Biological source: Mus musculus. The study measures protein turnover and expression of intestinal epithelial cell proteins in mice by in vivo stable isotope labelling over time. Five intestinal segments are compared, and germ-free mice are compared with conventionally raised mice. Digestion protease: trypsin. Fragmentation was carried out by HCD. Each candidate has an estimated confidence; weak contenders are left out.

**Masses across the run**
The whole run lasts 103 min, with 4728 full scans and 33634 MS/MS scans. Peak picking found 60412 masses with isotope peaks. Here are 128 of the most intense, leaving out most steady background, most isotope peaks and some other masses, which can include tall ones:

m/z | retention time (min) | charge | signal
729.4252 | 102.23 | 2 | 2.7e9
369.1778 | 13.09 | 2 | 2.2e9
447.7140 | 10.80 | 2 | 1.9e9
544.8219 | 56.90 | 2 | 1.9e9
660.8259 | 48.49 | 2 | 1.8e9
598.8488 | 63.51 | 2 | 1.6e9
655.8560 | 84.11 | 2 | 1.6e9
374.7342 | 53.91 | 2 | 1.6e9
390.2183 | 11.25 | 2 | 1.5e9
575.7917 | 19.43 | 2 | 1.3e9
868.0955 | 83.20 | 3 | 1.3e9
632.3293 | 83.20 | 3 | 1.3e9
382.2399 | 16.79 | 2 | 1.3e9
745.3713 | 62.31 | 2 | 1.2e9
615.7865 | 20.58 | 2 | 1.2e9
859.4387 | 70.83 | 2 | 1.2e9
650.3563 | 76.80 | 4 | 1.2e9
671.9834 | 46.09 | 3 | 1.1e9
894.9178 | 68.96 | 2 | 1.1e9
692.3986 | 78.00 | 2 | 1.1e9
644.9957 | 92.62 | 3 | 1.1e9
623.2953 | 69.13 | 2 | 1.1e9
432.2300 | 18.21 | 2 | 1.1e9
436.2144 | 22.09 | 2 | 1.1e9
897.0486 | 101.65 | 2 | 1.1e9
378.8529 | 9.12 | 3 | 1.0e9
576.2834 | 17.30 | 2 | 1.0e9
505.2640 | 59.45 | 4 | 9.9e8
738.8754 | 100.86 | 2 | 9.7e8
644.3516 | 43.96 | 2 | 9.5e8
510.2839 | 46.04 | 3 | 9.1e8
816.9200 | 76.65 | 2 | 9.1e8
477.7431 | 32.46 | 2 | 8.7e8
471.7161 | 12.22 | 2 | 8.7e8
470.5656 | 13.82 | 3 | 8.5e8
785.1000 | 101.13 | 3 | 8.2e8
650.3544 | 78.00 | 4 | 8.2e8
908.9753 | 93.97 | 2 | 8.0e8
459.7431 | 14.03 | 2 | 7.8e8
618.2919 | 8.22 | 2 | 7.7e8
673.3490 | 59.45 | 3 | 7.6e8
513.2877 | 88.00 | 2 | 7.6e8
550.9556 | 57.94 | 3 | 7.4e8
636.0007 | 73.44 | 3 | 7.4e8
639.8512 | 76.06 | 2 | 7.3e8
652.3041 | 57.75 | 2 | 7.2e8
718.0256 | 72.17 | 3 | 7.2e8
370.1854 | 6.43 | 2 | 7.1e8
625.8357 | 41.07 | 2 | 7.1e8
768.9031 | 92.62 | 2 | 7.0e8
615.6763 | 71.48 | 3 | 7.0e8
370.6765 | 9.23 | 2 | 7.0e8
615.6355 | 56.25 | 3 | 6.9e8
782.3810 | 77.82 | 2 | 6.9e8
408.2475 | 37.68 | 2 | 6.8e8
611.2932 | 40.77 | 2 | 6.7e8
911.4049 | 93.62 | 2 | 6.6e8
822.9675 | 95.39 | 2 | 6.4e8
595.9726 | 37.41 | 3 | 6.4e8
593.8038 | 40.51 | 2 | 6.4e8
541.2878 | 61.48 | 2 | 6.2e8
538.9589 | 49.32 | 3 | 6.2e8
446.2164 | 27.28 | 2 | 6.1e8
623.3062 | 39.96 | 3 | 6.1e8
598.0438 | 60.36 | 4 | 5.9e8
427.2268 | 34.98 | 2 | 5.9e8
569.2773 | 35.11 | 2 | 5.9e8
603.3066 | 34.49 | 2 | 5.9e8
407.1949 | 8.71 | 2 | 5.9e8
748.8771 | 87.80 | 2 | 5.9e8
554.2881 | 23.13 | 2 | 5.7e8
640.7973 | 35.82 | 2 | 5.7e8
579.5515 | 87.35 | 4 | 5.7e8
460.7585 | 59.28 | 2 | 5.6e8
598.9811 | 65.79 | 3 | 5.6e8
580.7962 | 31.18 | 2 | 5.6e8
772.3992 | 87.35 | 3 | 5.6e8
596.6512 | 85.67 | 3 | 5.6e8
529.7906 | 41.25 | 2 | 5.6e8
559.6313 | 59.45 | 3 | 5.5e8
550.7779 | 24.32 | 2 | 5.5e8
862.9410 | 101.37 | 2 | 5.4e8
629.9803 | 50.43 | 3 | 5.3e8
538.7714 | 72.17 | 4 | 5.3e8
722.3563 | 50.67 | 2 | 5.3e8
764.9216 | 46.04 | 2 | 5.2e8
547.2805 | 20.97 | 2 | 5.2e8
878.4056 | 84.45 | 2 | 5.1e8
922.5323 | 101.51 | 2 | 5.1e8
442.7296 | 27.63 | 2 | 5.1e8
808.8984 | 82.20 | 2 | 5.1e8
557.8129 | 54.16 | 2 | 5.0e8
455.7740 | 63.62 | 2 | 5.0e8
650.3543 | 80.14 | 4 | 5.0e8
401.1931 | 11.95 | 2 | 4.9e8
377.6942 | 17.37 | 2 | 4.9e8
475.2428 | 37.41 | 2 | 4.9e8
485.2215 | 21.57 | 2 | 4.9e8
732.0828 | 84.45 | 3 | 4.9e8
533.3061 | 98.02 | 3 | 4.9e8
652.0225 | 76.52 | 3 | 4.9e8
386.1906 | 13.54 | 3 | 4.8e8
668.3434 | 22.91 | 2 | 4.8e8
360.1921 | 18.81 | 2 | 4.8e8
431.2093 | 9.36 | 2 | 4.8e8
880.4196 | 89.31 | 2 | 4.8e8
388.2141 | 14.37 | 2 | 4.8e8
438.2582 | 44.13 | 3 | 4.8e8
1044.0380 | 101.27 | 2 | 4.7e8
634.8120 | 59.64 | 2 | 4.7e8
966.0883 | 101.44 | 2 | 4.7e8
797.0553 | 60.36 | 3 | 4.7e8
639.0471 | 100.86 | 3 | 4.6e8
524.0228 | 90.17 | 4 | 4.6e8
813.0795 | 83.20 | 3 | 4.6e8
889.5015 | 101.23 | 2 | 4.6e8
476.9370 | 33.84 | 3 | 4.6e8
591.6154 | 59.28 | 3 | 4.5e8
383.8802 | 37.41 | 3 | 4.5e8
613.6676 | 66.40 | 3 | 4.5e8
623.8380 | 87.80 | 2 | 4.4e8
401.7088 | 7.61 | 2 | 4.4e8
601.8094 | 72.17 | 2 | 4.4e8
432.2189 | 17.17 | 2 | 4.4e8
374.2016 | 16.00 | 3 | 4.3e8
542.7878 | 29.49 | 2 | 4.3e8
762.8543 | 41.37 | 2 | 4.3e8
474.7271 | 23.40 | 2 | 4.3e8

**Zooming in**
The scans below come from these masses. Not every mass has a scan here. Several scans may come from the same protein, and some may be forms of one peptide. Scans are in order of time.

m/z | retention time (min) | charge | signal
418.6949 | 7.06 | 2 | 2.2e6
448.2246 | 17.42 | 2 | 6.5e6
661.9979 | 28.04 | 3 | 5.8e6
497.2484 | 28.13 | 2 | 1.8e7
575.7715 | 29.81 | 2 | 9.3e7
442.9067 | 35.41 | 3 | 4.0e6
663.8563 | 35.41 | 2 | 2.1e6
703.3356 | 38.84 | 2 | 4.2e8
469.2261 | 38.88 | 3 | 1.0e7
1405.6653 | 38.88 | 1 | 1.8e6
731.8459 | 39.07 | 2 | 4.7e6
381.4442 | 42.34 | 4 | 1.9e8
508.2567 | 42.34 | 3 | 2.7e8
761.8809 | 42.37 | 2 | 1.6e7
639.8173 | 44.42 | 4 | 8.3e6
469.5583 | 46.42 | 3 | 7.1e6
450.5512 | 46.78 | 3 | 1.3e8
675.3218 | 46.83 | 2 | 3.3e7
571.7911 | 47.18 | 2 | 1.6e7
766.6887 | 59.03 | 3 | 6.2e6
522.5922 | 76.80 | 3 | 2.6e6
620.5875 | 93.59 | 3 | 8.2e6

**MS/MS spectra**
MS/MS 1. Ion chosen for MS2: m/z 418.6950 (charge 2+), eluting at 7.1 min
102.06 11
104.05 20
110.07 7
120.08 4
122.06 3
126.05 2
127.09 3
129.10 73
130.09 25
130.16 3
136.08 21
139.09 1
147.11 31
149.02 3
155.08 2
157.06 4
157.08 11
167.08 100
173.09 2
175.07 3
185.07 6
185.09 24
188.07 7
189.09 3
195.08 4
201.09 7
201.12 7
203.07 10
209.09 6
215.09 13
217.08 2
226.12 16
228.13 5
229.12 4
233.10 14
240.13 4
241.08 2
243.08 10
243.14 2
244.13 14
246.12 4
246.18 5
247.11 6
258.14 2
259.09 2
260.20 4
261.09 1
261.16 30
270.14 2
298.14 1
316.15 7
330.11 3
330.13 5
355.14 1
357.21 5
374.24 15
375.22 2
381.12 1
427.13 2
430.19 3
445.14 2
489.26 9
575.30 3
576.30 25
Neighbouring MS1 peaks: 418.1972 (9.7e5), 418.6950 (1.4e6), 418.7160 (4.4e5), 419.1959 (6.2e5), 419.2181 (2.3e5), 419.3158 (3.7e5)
Annotated peaks: 147.11 y1 +K, 261.16 y2 +N, 374.24 y3 +L, 489.26 y4 +D, 576.30 y5 +S, 261.09 b2 +EM, 129.10 y1-H2O, 130.09 y1-NH3, 243.14 y2-H2O, 244.13 y2-NH3, 357.21 y3-NH3, 243.08 b2-H2O, 330.11 b3-H2O, 445.14 b4-H2O, 102.06 a1, 233.10 a2, 298.14 internal SDL-H2O, 316.15 internal SDL, 430.19 internal SDLN, 104.05 immonium M
Top candidate: EMSDLNK (0.99)
Source protein: N-alpha-acetyltransferase 35, NatC auxiliary subunit (Naa35, Q6PHQ8)

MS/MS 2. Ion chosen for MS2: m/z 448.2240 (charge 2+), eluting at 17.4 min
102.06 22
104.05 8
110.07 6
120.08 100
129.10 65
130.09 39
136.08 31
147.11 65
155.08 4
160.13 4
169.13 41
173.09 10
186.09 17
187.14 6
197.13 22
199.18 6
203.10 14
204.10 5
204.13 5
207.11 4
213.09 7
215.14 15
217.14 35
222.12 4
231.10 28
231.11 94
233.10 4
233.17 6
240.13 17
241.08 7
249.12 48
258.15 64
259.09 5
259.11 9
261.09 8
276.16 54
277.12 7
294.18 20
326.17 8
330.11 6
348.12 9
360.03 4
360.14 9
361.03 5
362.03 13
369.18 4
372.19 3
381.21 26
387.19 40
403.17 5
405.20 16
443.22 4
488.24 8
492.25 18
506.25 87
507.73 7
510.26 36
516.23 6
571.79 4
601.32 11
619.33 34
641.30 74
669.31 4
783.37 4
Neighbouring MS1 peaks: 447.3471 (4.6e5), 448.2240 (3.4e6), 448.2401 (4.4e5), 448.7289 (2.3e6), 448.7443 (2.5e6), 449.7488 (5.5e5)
Annotated peaks: 147.11 y1 +K, 276.16 y2 +E, 405.20 y3 +E, 506.25 y4 +T, 619.33 y5 +L, 277.12 b2 +EF, 129.10 y1-H2O, 130.09 y1-NH3, 258.15 y2-H2O, 387.19 y3-H2O, 488.24 y4-H2O, 601.32 y5-H2O, 259.11 b2-H2O, 372.19 b3-H2O, 102.06 a1, 249.12 a2, 187.14 internal LT-CO, 197.13 internal LT-H2O, 203.10 internal TE-CO, 213.09 internal TE-H2O, 215.14 internal LT, 231.10 internal TE, 241.08 internal EE-H2O, 259.09 internal EE, 360.14 internal TEE, 120.08 immonium F
Top candidate: EFLTEEK (0.99)
Source protein: Ribosomal protein S6 kinase alpha-4 (Rps6ka4, Q9Z2B9)

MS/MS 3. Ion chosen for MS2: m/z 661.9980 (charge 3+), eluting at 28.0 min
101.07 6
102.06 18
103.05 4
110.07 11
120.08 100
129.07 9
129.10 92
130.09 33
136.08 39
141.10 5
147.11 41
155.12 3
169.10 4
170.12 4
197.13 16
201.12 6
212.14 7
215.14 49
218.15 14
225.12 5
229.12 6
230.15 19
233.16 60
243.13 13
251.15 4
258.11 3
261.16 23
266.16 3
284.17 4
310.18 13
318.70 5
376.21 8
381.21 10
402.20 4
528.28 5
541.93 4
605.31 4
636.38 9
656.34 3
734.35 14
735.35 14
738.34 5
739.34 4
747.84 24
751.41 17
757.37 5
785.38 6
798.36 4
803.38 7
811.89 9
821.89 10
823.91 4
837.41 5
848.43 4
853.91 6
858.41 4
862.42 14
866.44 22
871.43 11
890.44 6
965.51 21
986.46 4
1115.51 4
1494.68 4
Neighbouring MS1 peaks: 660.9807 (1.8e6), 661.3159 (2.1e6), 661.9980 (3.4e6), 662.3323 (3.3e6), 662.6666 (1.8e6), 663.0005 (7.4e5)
Annotated peaks: 147.11 y1 +K, 310.18 y2 +Y, 636.38 y5 +RGL, 318.70 y5²⁺, 751.41 y6 +D, 376.21 y6²⁺, 866.44 y7 +D, 965.51 y8 +V, 1494.68 y13, 747.84 y13²⁺, 811.89 y14²⁺ +K, 862.42 y15²⁺ +T, 261.16 b2 +FL, 890.44 b8, 129.10 y1-H2O, 130.09 y1-NH3, 848.43 y7-H2O, 739.34 y13-NH3²⁺, 803.38 y14-NH3²⁺, 853.91 y15-NH3²⁺, 233.16 a2, 197.13 internal LT-H2O, 201.12 internal EV-CO, 212.14 internal TK-H2O, 215.14 internal LT, 229.12 internal EV, 230.15 internal TK, 402.20 internal TKGD, 102.06 immonium E, 120.08 immonium F, 136.08 immonium Y
Top candidate: FLTKGDNNEVDDRGLYK (0.99)
Source protein: Signal peptidase complex catalytic subunit SEC11C (Sec11c, Q9D8V7)

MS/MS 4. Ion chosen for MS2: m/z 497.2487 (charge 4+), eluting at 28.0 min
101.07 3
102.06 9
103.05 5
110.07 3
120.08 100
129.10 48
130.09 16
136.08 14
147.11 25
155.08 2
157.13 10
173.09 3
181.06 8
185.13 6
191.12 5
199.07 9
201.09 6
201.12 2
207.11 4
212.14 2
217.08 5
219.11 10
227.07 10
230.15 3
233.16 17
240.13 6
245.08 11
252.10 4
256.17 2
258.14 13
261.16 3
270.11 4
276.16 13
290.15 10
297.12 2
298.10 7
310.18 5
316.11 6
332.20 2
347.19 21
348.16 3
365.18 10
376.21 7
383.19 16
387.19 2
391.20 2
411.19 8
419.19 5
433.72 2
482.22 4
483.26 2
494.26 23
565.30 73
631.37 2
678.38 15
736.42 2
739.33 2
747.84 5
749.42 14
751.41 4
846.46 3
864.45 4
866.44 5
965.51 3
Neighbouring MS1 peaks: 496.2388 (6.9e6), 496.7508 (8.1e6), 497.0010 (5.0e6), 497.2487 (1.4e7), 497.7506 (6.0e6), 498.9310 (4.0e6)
Annotated peaks: 147.11 y1 +K, 310.18 y2 +Y, 751.41 y6, 376.21 y6²⁺, 866.44 y7 +D, 433.72 y7²⁺, 965.51 y8 +V, 483.26 y8²⁺, 747.84 y13²⁺, 261.16 b2 +FL, 129.10 y1-H2O, 130.09 y1-NH3, 739.33 y13-NH3²⁺, 233.16 a2, 102.06 immonium E, 120.08 immonium F, 136.08 immonium Y
Top candidate: FLTKGDNNEVDDRGLYK via the M+2 peak (0.75); alternatively FLTKGDN(deam)NEVDDRGLYK via the M+1 peak (0.05); alternatively FLTKGDNN(deam)EVDDRGLYK via the M+1 peak (0.05)
Deamidation and a 13C precursor both add about 1 Da.
Source protein: Signal peptidase complex catalytic subunit SEC11C (Sec11c, Q9D8V7)

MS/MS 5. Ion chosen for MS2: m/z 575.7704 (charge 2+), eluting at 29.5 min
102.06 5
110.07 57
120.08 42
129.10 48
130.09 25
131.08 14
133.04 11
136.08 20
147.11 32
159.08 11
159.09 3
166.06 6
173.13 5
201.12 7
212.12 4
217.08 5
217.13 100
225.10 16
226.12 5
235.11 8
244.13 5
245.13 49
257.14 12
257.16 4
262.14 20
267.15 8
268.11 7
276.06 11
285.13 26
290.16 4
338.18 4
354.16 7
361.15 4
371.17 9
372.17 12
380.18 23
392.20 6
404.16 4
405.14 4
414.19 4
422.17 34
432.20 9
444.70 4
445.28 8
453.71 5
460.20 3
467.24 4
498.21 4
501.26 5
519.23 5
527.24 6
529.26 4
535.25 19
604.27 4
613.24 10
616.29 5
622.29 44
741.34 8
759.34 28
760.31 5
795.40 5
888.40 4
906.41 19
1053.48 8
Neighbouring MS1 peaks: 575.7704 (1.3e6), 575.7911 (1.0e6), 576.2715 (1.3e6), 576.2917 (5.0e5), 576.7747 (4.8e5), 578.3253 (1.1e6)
Annotated peaks: 147.11 y1 +K, 262.14 y2 +D, 422.17 y3 +C(cam), 535.25 y4 +L, 622.29 y5 +S, 759.34 y6 +H, 380.18 y6²⁺, 906.41 y7 +F, 453.71 y7²⁺, 1053.48 y8 +F, 527.24 y8²⁺, 245.13 b2 +PF, 392.20 b3 +F, 529.26 b4 +H, 616.29 b5 +S, 129.10 y1-H2O, 130.09 y1-NH3, 244.13 y2-H2O, 404.16 y3-H2O, 405.14 y3-NH3, 604.27 y5-H2O, 741.34 y6-H2O, 371.17 y6-H2O²⁺, 888.40 y7-H2O, 444.70 y7-H2O²⁺, 217.13 a2, 501.26 a4, 173.13 internal SL-CO, 201.12 internal SL, 225.10 internal HS, 257.14 internal FH-CO, 276.06 internal C(cam)D, 285.13 internal FH, 338.18 internal HSL, 354.16 internal FHS-H2O, 361.15 internal SLC(cam), 372.17 internal FHS, 432.20 internal FFH, 498.21 internal HSLC(cam), 519.23 internal FFHS, 110.07 immonium H, 120.08 immonium F, 133.04 immonium C(cam)
Top candidate: PFFHSLC(cam)DK (0.99)
Source protein: Thioredoxin (Txn, P10639)

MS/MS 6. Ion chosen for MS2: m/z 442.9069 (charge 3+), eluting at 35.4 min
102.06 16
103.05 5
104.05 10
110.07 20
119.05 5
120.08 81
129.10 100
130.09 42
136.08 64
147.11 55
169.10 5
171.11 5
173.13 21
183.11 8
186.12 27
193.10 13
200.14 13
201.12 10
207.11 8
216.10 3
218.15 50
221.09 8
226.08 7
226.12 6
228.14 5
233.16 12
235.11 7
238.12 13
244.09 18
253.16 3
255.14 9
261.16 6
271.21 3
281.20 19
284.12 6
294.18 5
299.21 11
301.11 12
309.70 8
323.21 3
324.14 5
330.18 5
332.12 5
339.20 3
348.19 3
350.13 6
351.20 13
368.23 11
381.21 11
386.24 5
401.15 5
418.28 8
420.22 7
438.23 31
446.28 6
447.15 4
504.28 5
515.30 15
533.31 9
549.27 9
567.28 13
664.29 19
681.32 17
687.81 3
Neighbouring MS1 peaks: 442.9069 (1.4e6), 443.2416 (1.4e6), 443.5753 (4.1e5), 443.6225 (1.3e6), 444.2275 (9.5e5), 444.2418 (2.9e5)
Annotated peaks: 147.11 y1 +K, 218.15 y2 +A, 381.21 y3 +Y, 438.23 y4 +G, 567.28 y5 +E, 681.32 y6 +N, 186.12 b2 +GK, 299.21 b3 +I, 446.28 b4 +F, 533.31 b5 +S, 129.10 y1-H2O, 130.09 y1-NH3, 200.14 y2-H2O, 201.12 y2-NH3, 420.22 y4-H2O, 549.27 y5-H2O, 664.29 y6-NH3, 169.10 b2-NH3, 281.20 b3-H2O, 515.30 b5-H2O, 271.21 a3, 418.28 a4, 193.10 internal GY-CO, 207.11 internal FS-CO, 216.10 internal NE-CO, 221.09 internal GY, 226.08 internal NE-H2O, 228.14 internal LN, 233.16 internal IF-CO, 235.11 internal FS, 244.09 internal NE, 261.16 internal IF, 301.11 internal NEG, 330.18 internal IFS-H2O, 332.12 internal EGY-H2O, 348.19 internal IFS, 350.13 internal EGY, 102.06 immonium E, 120.08 immonium F, 136.08 immonium Y
Top candidate: GKIFSLNEGYAK (0.99)
Source protein: Fructose-1,6-bisphosphatase isozyme 2 (Fbp2, P70695)

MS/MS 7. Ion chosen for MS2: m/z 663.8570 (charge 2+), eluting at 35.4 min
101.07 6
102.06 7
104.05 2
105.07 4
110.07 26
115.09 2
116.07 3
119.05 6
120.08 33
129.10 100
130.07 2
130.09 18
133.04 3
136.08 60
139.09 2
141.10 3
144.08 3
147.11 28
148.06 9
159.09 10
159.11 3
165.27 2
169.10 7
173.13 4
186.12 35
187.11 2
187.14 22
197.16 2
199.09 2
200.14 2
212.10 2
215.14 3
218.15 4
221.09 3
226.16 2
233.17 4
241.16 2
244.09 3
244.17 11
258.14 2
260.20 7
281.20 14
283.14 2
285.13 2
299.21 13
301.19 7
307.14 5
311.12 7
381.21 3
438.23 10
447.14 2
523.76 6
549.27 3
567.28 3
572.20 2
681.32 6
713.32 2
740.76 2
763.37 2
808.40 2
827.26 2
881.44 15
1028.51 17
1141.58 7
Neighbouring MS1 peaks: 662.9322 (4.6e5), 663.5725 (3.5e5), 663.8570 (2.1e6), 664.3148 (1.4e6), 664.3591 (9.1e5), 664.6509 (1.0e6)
Same neutral mass as scan 6, at another charge and at about the same time. Recurring here: scan 6's b2, b3, y1, y2, y3, y4, y5 and y6.
Annotated peaks: 147.11 y1 +K, 218.15 y2 +A, 381.21 y3 +Y, 438.23 y4 +G, 567.28 y5 +E, 681.32 y6 +N, 881.44 y8 +SL, 1028.51 y9 +F, 1141.58 y10 +I, 186.12 b2 +GK, 299.21 b3 +I, 129.10 y1-H2O, 130.09 y1-NH3, 200.14 y2-H2O, 549.27 y5-H2O, 169.10 b2-NH3, 281.20 b3-H2O, 221.09 internal GY, 244.09 internal NE, 102.06 immonium E, 120.08 immonium F, 136.08 immonium Y
Top candidate: GKIFSLNEGYAK (0.99)
Source protein: Fructose-1,6-bisphosphatase isozyme 2 (Fbp2, P70695)

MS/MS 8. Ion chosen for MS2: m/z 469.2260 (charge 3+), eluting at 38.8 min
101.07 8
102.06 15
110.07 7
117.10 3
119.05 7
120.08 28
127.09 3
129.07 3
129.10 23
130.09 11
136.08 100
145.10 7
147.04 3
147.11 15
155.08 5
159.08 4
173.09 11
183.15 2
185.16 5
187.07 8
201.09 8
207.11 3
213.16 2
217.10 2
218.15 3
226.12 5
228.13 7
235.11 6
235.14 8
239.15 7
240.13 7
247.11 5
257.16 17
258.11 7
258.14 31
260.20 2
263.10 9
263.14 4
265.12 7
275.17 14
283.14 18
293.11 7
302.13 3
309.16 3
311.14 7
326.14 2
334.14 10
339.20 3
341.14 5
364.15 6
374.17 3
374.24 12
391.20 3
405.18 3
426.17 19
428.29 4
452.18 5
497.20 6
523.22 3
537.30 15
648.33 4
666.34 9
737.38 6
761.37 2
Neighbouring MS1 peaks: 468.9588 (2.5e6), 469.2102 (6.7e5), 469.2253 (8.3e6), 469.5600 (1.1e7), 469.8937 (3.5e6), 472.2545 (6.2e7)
Annotated peaks: 147.11 y1 +K, 275.17 y2 +Q, 374.24 y3 +V, 537.30 y4 +Y, 666.34 y5 +E, 737.38 y6 +A, 311.14 b2 +YF, 426.17 b3 +D, 497.20 b4 +A, 129.10 y1-H2O, 130.09 y1-NH3, 257.16 y2-H2O, 258.14 y2-NH3, 648.33 y5-H2O, 283.14 a2, 145.10 internal AT-CO, 155.08 internal AT-H2O, 159.08 internal DA-CO, 173.09 internal AT, 187.07 internal DA, 201.09 internal AE, 228.13 internal VQ, 235.11 internal FD-CO, 235.14 internal YV-CO, 258.11 internal DAA, 263.10 internal FD, 263.14 internal YV, 265.12 internal EY-CO, 293.11 internal EY, 302.13 internal TAE, 334.14 internal FDA, 364.15 internal AEY, 391.20 internal YVQ, 405.18 internal FDAA, 101.07 immonium Q, 102.06 immonium E, 120.08 immonium F, 136.08 immonium Y
Top candidate: YFDAATAEYVQK (0.99)
Source protein: Fructose-1,6-bisphosphatase isozyme 2 (Fbp2, P70695)

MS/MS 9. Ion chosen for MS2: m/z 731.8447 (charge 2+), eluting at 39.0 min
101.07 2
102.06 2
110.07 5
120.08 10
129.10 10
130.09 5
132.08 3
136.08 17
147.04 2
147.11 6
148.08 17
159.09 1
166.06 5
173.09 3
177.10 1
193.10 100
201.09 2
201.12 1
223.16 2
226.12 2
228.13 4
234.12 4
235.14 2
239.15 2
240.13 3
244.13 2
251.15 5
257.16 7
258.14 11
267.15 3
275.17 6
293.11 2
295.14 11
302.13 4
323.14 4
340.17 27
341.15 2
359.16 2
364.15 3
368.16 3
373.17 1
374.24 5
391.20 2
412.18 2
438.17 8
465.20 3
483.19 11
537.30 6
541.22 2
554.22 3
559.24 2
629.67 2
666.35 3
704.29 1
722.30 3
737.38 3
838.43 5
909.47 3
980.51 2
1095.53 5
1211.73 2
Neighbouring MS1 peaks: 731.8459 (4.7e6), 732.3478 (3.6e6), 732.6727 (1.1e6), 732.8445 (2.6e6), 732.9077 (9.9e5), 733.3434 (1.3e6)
Compared with scan 8, this peptide measures about 57.02 Da heavier. The peaks in common include that scan's y1, y2, y3, y4, y5 and y6. Shifted by that mass: that scan's b2 to 368.16, b3 to 483.19, b4 to 554.22.
Annotated peaks: 147.11 y1 +K, 275.17 y2 +Q, 374.24 y3 +V, 537.30 y4 +Y, 666.35 y5 +E, 737.38 y6 +A, 838.43 y7 +T, 909.47 y8 +A, 980.51 y9 +A, 1095.53 y10 +D, 368.16 b2 +(cam)-YF, 483.19 b3 +D, 554.22 b4 +A, 129.10 y1-H2O, 130.09 y1-NH3, 257.16 y2-H2O, 258.14 y2-NH3, 193.10 a1, 340.17 a2, 173.09 internal AT, 201.09 internal AE, 226.12 internal AAT-H2O, 228.13 internal VQ, 244.13 internal AAT, 293.11 internal EY, 302.13 internal TAE, 359.16 internal DAAT, 364.15 internal AEY, 373.17 internal ATAE, 391.20 internal YVQ, 465.20 internal TAEY, 101.07 immonium Q, 102.06 immonium E, 120.08 immonium F, 136.08 immonium Y
Top candidate: (cam)-YFDAATAEYVQK (0.70)
Source protein: Fructose-1,6-bisphosphatase isozyme 2 (Fbp2, P70695), if the peptide is right

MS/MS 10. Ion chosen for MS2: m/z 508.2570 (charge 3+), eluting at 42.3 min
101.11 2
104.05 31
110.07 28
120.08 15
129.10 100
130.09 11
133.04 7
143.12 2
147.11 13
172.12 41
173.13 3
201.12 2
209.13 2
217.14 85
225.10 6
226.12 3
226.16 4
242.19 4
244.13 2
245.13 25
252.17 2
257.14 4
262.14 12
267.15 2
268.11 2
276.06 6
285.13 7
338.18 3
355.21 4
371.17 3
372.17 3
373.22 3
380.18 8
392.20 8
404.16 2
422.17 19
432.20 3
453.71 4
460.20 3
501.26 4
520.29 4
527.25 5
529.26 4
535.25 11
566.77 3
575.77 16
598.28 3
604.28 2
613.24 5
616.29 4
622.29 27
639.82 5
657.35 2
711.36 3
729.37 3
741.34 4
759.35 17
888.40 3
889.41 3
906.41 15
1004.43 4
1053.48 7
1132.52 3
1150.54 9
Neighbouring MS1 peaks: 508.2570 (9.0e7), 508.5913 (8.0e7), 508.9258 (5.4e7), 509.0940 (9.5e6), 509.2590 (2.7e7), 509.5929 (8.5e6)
Compared with scan 5, the neutral mass is about 372.22 Da heavier. The peaks in common include scan 5's y4, y5, y6, y6²⁺, y7, y7²⁺, y8 and y8²⁺.
Annotated peaks: 147.11 y1 +K, 262.14 y2 +D, 422.17 y3 +C(cam), 535.25 y4 +L, 622.29 y5 +S, 759.35 y6 +H, 380.18 y6²⁺, 906.41 y7 +F, 453.71 y7²⁺, 1053.48 y8 +F, 527.25 y8²⁺, 1150.54 y9 +P, 575.77 y9²⁺, 639.82 y10²⁺ +K, 245.13 b2 +MI, 373.22 b3 +K, 129.10 y1-H2O, 130.09 y1-NH3, 244.13 y2-H2O, 404.16 y3-H2O, 604.28 y5-H2O, 741.34 y6-H2O, 371.17 y6-H2O²⁺, 888.40 y7-H2O, 1132.52 y9-H2O, 566.77 y9-H2O²⁺, 355.21 b3-H2O, 217.14 a2, 173.13 internal SL-CO, 201.12 internal SL, 225.10 internal HS, 226.16 internal KP, 242.19 internal IK, 257.14 internal FH-CO, 276.06 internal C(cam)D, 285.13 internal FH, 338.18 internal HSL, 372.17 internal FHS, 392.20 internal PFF, 432.20 internal FFH, 520.29 internal KPFF, 529.26 internal PFFH, 616.29 internal PFFHS, 729.37 internal PFFHSL, 101.11 immonium K, 104.05 immonium M, 110.07 immonium H, 120.08 immonium F, 133.04 immonium C(cam), 889.41 y7-H2O M+1
Top candidate: MIKPFFHSLC(cam)DK (0.99)
Source protein: Thioredoxin (Txn, P10639)

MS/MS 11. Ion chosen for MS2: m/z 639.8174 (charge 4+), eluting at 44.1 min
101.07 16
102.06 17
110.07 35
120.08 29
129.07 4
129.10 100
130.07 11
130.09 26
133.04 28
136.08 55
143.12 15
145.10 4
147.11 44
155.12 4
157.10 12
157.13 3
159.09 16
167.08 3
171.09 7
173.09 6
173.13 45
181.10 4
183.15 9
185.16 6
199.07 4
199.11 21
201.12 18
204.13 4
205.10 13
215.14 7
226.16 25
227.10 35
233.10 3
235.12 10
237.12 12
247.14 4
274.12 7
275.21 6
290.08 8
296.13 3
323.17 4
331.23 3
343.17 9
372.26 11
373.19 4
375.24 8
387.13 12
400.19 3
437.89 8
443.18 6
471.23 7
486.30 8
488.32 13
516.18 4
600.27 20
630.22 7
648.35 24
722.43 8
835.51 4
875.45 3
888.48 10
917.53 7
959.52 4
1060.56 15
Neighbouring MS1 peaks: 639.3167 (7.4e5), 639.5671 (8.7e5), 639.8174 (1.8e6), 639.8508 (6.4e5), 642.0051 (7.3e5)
Annotated peaks: 147.11 y1 +K, 275.21 y2 +K, 372.26 y3 +P, 486.30 y4 +N, 722.43 y6 +HV, 835.51 y7 +L, 375.24 b3 +KFV, 488.32 b4 +L, 648.35 b5 +C(cam), 129.10 y1-H2O, 130.09 y1-NH3, 373.19 internal VLC(cam), 387.13 internal C(cam)PE, 443.18 internal PETD, 516.18 internal PEC(cam)E, 630.22 internal PEC(cam)EN, 102.06 immonium E, 110.07 immonium H, 120.08 immonium F, 133.04 immonium C(cam)
Top candidate: KFVLC(cam)PEC(cam)ENPETDLHVNPKK via the M+2 peak (0.90)
Source protein: Eukaryotic translation initiation factor 5 (Eif5, P59325)

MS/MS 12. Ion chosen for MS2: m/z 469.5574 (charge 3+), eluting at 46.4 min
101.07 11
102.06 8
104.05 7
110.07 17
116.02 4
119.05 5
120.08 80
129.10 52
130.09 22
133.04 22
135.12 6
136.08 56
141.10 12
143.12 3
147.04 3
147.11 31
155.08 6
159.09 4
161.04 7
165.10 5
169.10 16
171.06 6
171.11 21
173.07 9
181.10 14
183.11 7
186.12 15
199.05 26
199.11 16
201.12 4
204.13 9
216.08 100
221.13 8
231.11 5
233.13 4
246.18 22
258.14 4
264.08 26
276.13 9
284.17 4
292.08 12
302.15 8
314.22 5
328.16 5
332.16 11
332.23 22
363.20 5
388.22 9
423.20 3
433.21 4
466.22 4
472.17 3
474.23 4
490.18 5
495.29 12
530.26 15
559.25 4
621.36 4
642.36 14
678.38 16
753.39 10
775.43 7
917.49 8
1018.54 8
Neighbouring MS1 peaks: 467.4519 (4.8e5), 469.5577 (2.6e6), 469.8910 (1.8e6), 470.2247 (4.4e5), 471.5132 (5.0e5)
Annotated peaks: 147.11 y1 +K, 332.23 y2 +K(cam), 495.29 y3 +Y, 642.36 y4 +F, 917.49 y6 +FQ, 1018.54 y7 +T, 292.08 b2 +C(cam)M, 490.18 b4 +PT, 129.10 y1-H2O, 130.09 y1-NH3, 314.22 y2-H2O, 753.39 y5-NH3, 472.17 b4-H2O, 133.04 a1, 264.08 a2, 423.20 internal FQF, 474.23 internal PTFQ, 101.07 immonium Q, 104.05 immonium M, 120.08 immonium F, 136.08 immonium Y
Top candidate: C(cam)MPTFQFYK(cam)K (0.75)
Source protein: Thioredoxin (Txn, P10639), if the peptide is right

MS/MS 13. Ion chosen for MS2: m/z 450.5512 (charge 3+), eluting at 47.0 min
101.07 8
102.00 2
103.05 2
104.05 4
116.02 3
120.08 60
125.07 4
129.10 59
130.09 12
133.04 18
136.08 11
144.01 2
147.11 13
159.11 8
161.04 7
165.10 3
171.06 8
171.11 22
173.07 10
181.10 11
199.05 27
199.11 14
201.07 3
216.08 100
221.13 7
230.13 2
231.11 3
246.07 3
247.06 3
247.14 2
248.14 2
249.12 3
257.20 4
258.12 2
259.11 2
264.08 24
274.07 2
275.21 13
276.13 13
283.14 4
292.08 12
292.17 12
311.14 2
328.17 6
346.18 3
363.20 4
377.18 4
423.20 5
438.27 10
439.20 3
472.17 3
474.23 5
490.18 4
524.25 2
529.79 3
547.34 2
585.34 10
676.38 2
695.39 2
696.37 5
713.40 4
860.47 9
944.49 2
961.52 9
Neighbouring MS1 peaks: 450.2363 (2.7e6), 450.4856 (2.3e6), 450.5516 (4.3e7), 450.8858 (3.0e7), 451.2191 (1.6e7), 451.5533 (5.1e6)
Annotated peaks: 147.11 y1 +K, 275.21 y2 +K, 438.27 y3 +Y, 585.34 y4 +F, 713.40 y5 +Q, 860.47 y6 +F, 961.52 y7 +T, 529.79 y8²⁺ +P, 292.08 b2 +C(cam)M, 490.18 b4 +PT, 129.10 y1-H2O, 130.09 y1-NH3, 257.20 y2-H2O, 696.37 y5-NH3, 944.49 y7-NH3, 274.07 b2-H2O, 472.17 b4-H2O, 133.04 a1, 264.08 a2, 328.17 internal PTF-H2O, 346.18 internal PTF, 377.18 internal TFQ, 423.20 internal FQF, 439.20 internal QFY, 474.23 internal PTFQ, 524.25 internal TFQF, 101.07 immonium Q, 104.05 immonium M, 120.08 immonium F, 136.08 immonium Y
Top candidate: C(cam)MPTFQFYKK (0.99)
Source protein: Thioredoxin (Txn, P10639)

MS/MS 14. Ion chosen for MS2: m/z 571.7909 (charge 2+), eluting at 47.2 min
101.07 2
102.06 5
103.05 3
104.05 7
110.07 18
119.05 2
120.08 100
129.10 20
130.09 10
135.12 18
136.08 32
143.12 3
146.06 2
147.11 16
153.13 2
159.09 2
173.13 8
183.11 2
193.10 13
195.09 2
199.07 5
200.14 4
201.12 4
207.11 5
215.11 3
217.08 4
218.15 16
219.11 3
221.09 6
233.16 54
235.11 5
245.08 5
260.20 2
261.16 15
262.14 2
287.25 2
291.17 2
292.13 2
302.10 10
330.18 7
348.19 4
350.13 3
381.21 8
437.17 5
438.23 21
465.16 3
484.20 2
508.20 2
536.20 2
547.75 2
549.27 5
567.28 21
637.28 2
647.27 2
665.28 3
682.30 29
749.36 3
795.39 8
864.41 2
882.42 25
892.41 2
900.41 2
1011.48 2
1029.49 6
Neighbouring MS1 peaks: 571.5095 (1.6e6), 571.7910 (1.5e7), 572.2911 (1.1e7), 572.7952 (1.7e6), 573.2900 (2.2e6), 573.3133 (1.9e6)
Against scan 6, the neutral mass is about 184.13 Da lighter. Shared peaks include that scan's y1, y2, y3, y4 and y5.
Annotated peaks: 147.11 y1 +K, 218.15 y2 +A, 381.21 y3 +Y, 438.23 y4 +G, 567.28 y5 +E, 682.30 y6 +N(deam), 795.39 y7 +L, 882.42 y8 +S, 1029.49 y9 +F, 261.16 b2 +IF, 348.19 b3 +S, 129.10 y1-H2O, 130.09 y1-NH3, 200.14 y2-H2O, 201.12 y2-NH3, 549.27 y5-H2O, 665.28 y6-NH3, 864.41 y8-H2O, 1011.48 y9-H2O, 330.18 b3-H2O, 233.16 a2, 193.10 internal GY-CO, 207.11 internal FS-CO, 217.08 internal N(deam)E-CO, 221.09 internal GY, 235.11 internal FS, 245.08 internal N(deam)E, 292.13 internal GYA, 302.10 internal N(deam)EG, 350.13 internal EGY, 465.16 internal N(deam)EGY, 102.06 immonium E, 120.08 immonium F, 136.08 immonium Y
Top candidate: IFSLN(deam)EGYAK (0.99)
Source protein: Fructose-1,6-bisphosphatase isozyme 2 (Fbp2, P70695)

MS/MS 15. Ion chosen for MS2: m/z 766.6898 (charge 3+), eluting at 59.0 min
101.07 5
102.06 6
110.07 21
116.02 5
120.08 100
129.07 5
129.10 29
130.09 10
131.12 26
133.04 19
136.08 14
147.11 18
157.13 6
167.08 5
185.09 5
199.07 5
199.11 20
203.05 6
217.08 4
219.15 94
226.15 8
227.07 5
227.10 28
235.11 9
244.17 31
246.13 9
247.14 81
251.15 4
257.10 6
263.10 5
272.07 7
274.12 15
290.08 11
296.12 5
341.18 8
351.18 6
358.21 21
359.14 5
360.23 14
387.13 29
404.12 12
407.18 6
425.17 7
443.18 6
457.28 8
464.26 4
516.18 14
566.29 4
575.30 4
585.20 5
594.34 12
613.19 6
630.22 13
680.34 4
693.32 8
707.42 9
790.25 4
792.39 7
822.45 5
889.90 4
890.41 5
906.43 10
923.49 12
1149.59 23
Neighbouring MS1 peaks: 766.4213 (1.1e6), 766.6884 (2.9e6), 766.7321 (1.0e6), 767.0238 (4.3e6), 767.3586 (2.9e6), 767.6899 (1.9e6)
Annotated peaks: 147.11 y1 +K, 244.17 y2 +P, 358.21 y3 +N, 457.28 y4 +V, 594.34 y5 +H, 707.42 y6 +L, 822.45 y7 +D, 923.49 y8 +T, 1149.59 y10 +PE, 575.30 y10²⁺, 889.90 y15²⁺, 247.14 b2 +FV, 360.23 b3 +L, 129.10 y1-H2O, 130.09 y1-NH3, 226.15 y2-H2O, 341.18 y3-NH3, 566.29 y10-H2O²⁺, 219.15 a2, 199.07 internal TD-H2O, 199.11 internal PE-CO, 217.08 internal TD, 227.10 internal PE, 246.13 internal LC(cam)-CO, 251.15 internal LH, 272.07 internal EC(cam)-H2O, 274.12 internal LC(cam), 290.08 internal EC(cam), 351.18 internal HVN, 387.13 internal C(cam)PE, 404.12 internal C(cam)EN, 443.18 internal PETD, 464.26 internal LHVN, 516.18 internal PEC(cam)E, 630.22 internal PEC(cam)EN, 693.32 internal PETDLH, 102.06 immonium E, 110.07 immonium H, 120.08 immonium F, 133.04 immonium C(cam)
Top candidate: FVLC(cam)PEC(cam)ENPETDLHVNPK (0.99)
Source protein: Eukaryotic translation initiation factor 5 (Eif5, P59325)

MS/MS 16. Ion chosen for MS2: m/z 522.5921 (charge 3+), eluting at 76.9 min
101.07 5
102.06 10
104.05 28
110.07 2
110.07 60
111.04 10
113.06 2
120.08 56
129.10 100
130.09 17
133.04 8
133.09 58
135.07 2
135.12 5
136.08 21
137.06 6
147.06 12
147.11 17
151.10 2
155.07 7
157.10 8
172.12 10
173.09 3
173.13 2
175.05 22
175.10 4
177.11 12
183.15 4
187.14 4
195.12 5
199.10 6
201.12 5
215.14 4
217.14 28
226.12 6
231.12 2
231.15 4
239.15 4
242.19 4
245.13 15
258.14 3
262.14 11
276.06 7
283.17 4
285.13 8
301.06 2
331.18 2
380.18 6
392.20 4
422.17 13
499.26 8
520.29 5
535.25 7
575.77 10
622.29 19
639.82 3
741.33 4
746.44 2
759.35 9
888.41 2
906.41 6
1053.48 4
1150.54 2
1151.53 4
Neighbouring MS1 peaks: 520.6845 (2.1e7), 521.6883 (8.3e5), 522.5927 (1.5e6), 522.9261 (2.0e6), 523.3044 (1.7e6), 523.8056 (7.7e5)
Relative to scan 10, this peptide measures about 43.01 Da heavier. The peaks in common include scan 10's y5, y6, y6²⁺, y7, y8, y9, y9²⁺ and y10²⁺.
Annotated peaks: 147.11 y1 +K, 262.14 y2 +D, 422.17 y3 +C(cam), 535.25 y4 +L, 622.29 y5 +S, 759.35 y6 +H, 380.18 y6²⁺, 906.41 y7 +F, 1053.48 y8 +F, 1150.54 y9 +P, 575.77 y9²⁺, 639.82 y10²⁺ +K, 175.05 b1 +(carb)-M, 129.10 y1-H2O, 130.09 y1-NH3, 741.33 y6-H2O, 888.41 y7-H2O, 147.06 a1, 173.13 internal SL-CO, 201.12 internal SL, 217.14 internal PF-CO, 242.19 internal IK, 245.13 internal PF, 276.06 internal C(cam)D, 285.13 internal FH, 392.20 internal PFF, 520.29 internal KPFF, 104.05 immonium M, 110.07 immonium H, 120.08 immonium F, 133.04 immonium C(cam)
Top candidate: (carb)-MIKPFFHSLC(cam)DK (0.90)
Source protein: Thioredoxin (Txn, P10639)

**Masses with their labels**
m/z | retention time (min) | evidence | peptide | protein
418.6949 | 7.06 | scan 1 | EMSDLNK | Naa35
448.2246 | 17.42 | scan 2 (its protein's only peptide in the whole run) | EFLTEEK | Rps6ka4 (rests on one peptide)
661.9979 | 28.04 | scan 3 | FLTKGDNNEVDDRGLYK | Sec11c
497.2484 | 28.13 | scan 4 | FLTKGDNNEVDDRGLYK via the M+2 peak (uncertain) | Sec11c
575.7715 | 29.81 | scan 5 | PFFHSLC(cam)DK | Txn
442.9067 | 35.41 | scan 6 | GKIFSLNEGYAK | Fbp2
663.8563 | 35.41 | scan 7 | GKIFSLNEGYAK | Fbp2
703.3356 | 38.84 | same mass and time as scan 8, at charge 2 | YFDAATAEYVQK | Fbp2
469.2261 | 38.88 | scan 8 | YFDAATAEYVQK | Fbp2
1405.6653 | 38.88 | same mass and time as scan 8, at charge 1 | YFDAATAEYVQK | Fbp2
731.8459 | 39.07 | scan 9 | (cam)-YFDAATAEYVQK (uncertain) | Fbp2, if the peptide is right
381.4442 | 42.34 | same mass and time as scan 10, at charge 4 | MIKPFFHSLC(cam)DK | Txn
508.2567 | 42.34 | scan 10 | MIKPFFHSLC(cam)DK | Txn
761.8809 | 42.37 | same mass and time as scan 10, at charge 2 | MIKPFFHSLC(cam)DK | Txn
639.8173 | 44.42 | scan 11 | KFVLC(cam)PEC(cam)ENPETDLHVNPKK via the M+2 peak | Eif5
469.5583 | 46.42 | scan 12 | C(cam)MPTFQFYK(cam)K (uncertain) | Txn, if the peptide is right
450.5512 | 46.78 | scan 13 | C(cam)MPTFQFYKK | Txn
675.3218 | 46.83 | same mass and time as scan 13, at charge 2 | C(cam)MPTFQFYKK | Txn
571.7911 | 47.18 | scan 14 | IFSLN(deam)EGYAK | Fbp2
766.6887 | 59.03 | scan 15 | FVLC(cam)PEC(cam)ENPETDLHVNPK | Eif5
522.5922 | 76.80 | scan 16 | (carb)-MIKPFFHSLC(cam)DK | Txn
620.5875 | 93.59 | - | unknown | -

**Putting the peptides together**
- Scans 5, 10, 13 and 16: 3 peptides of Thioredoxin (Txn, P10639). These scans cover residues 37-48 and 73-82 of its 105 residues. Scan 12 may belong here too.
- Scans 6, 7, 8 and 14: 3 peptides of Fructose-1,6-bisphosphatase isozyme 2 (Fbp2, P70695). These scans cover residues 207-230 of its 339 residues. Scan 9 may belong here too.
- Scans 11 and 15: 2 peptides of Eukaryotic translation initiation factor 5 (Eif5, P59325). These scans cover residues 95-115 of its 429 residues.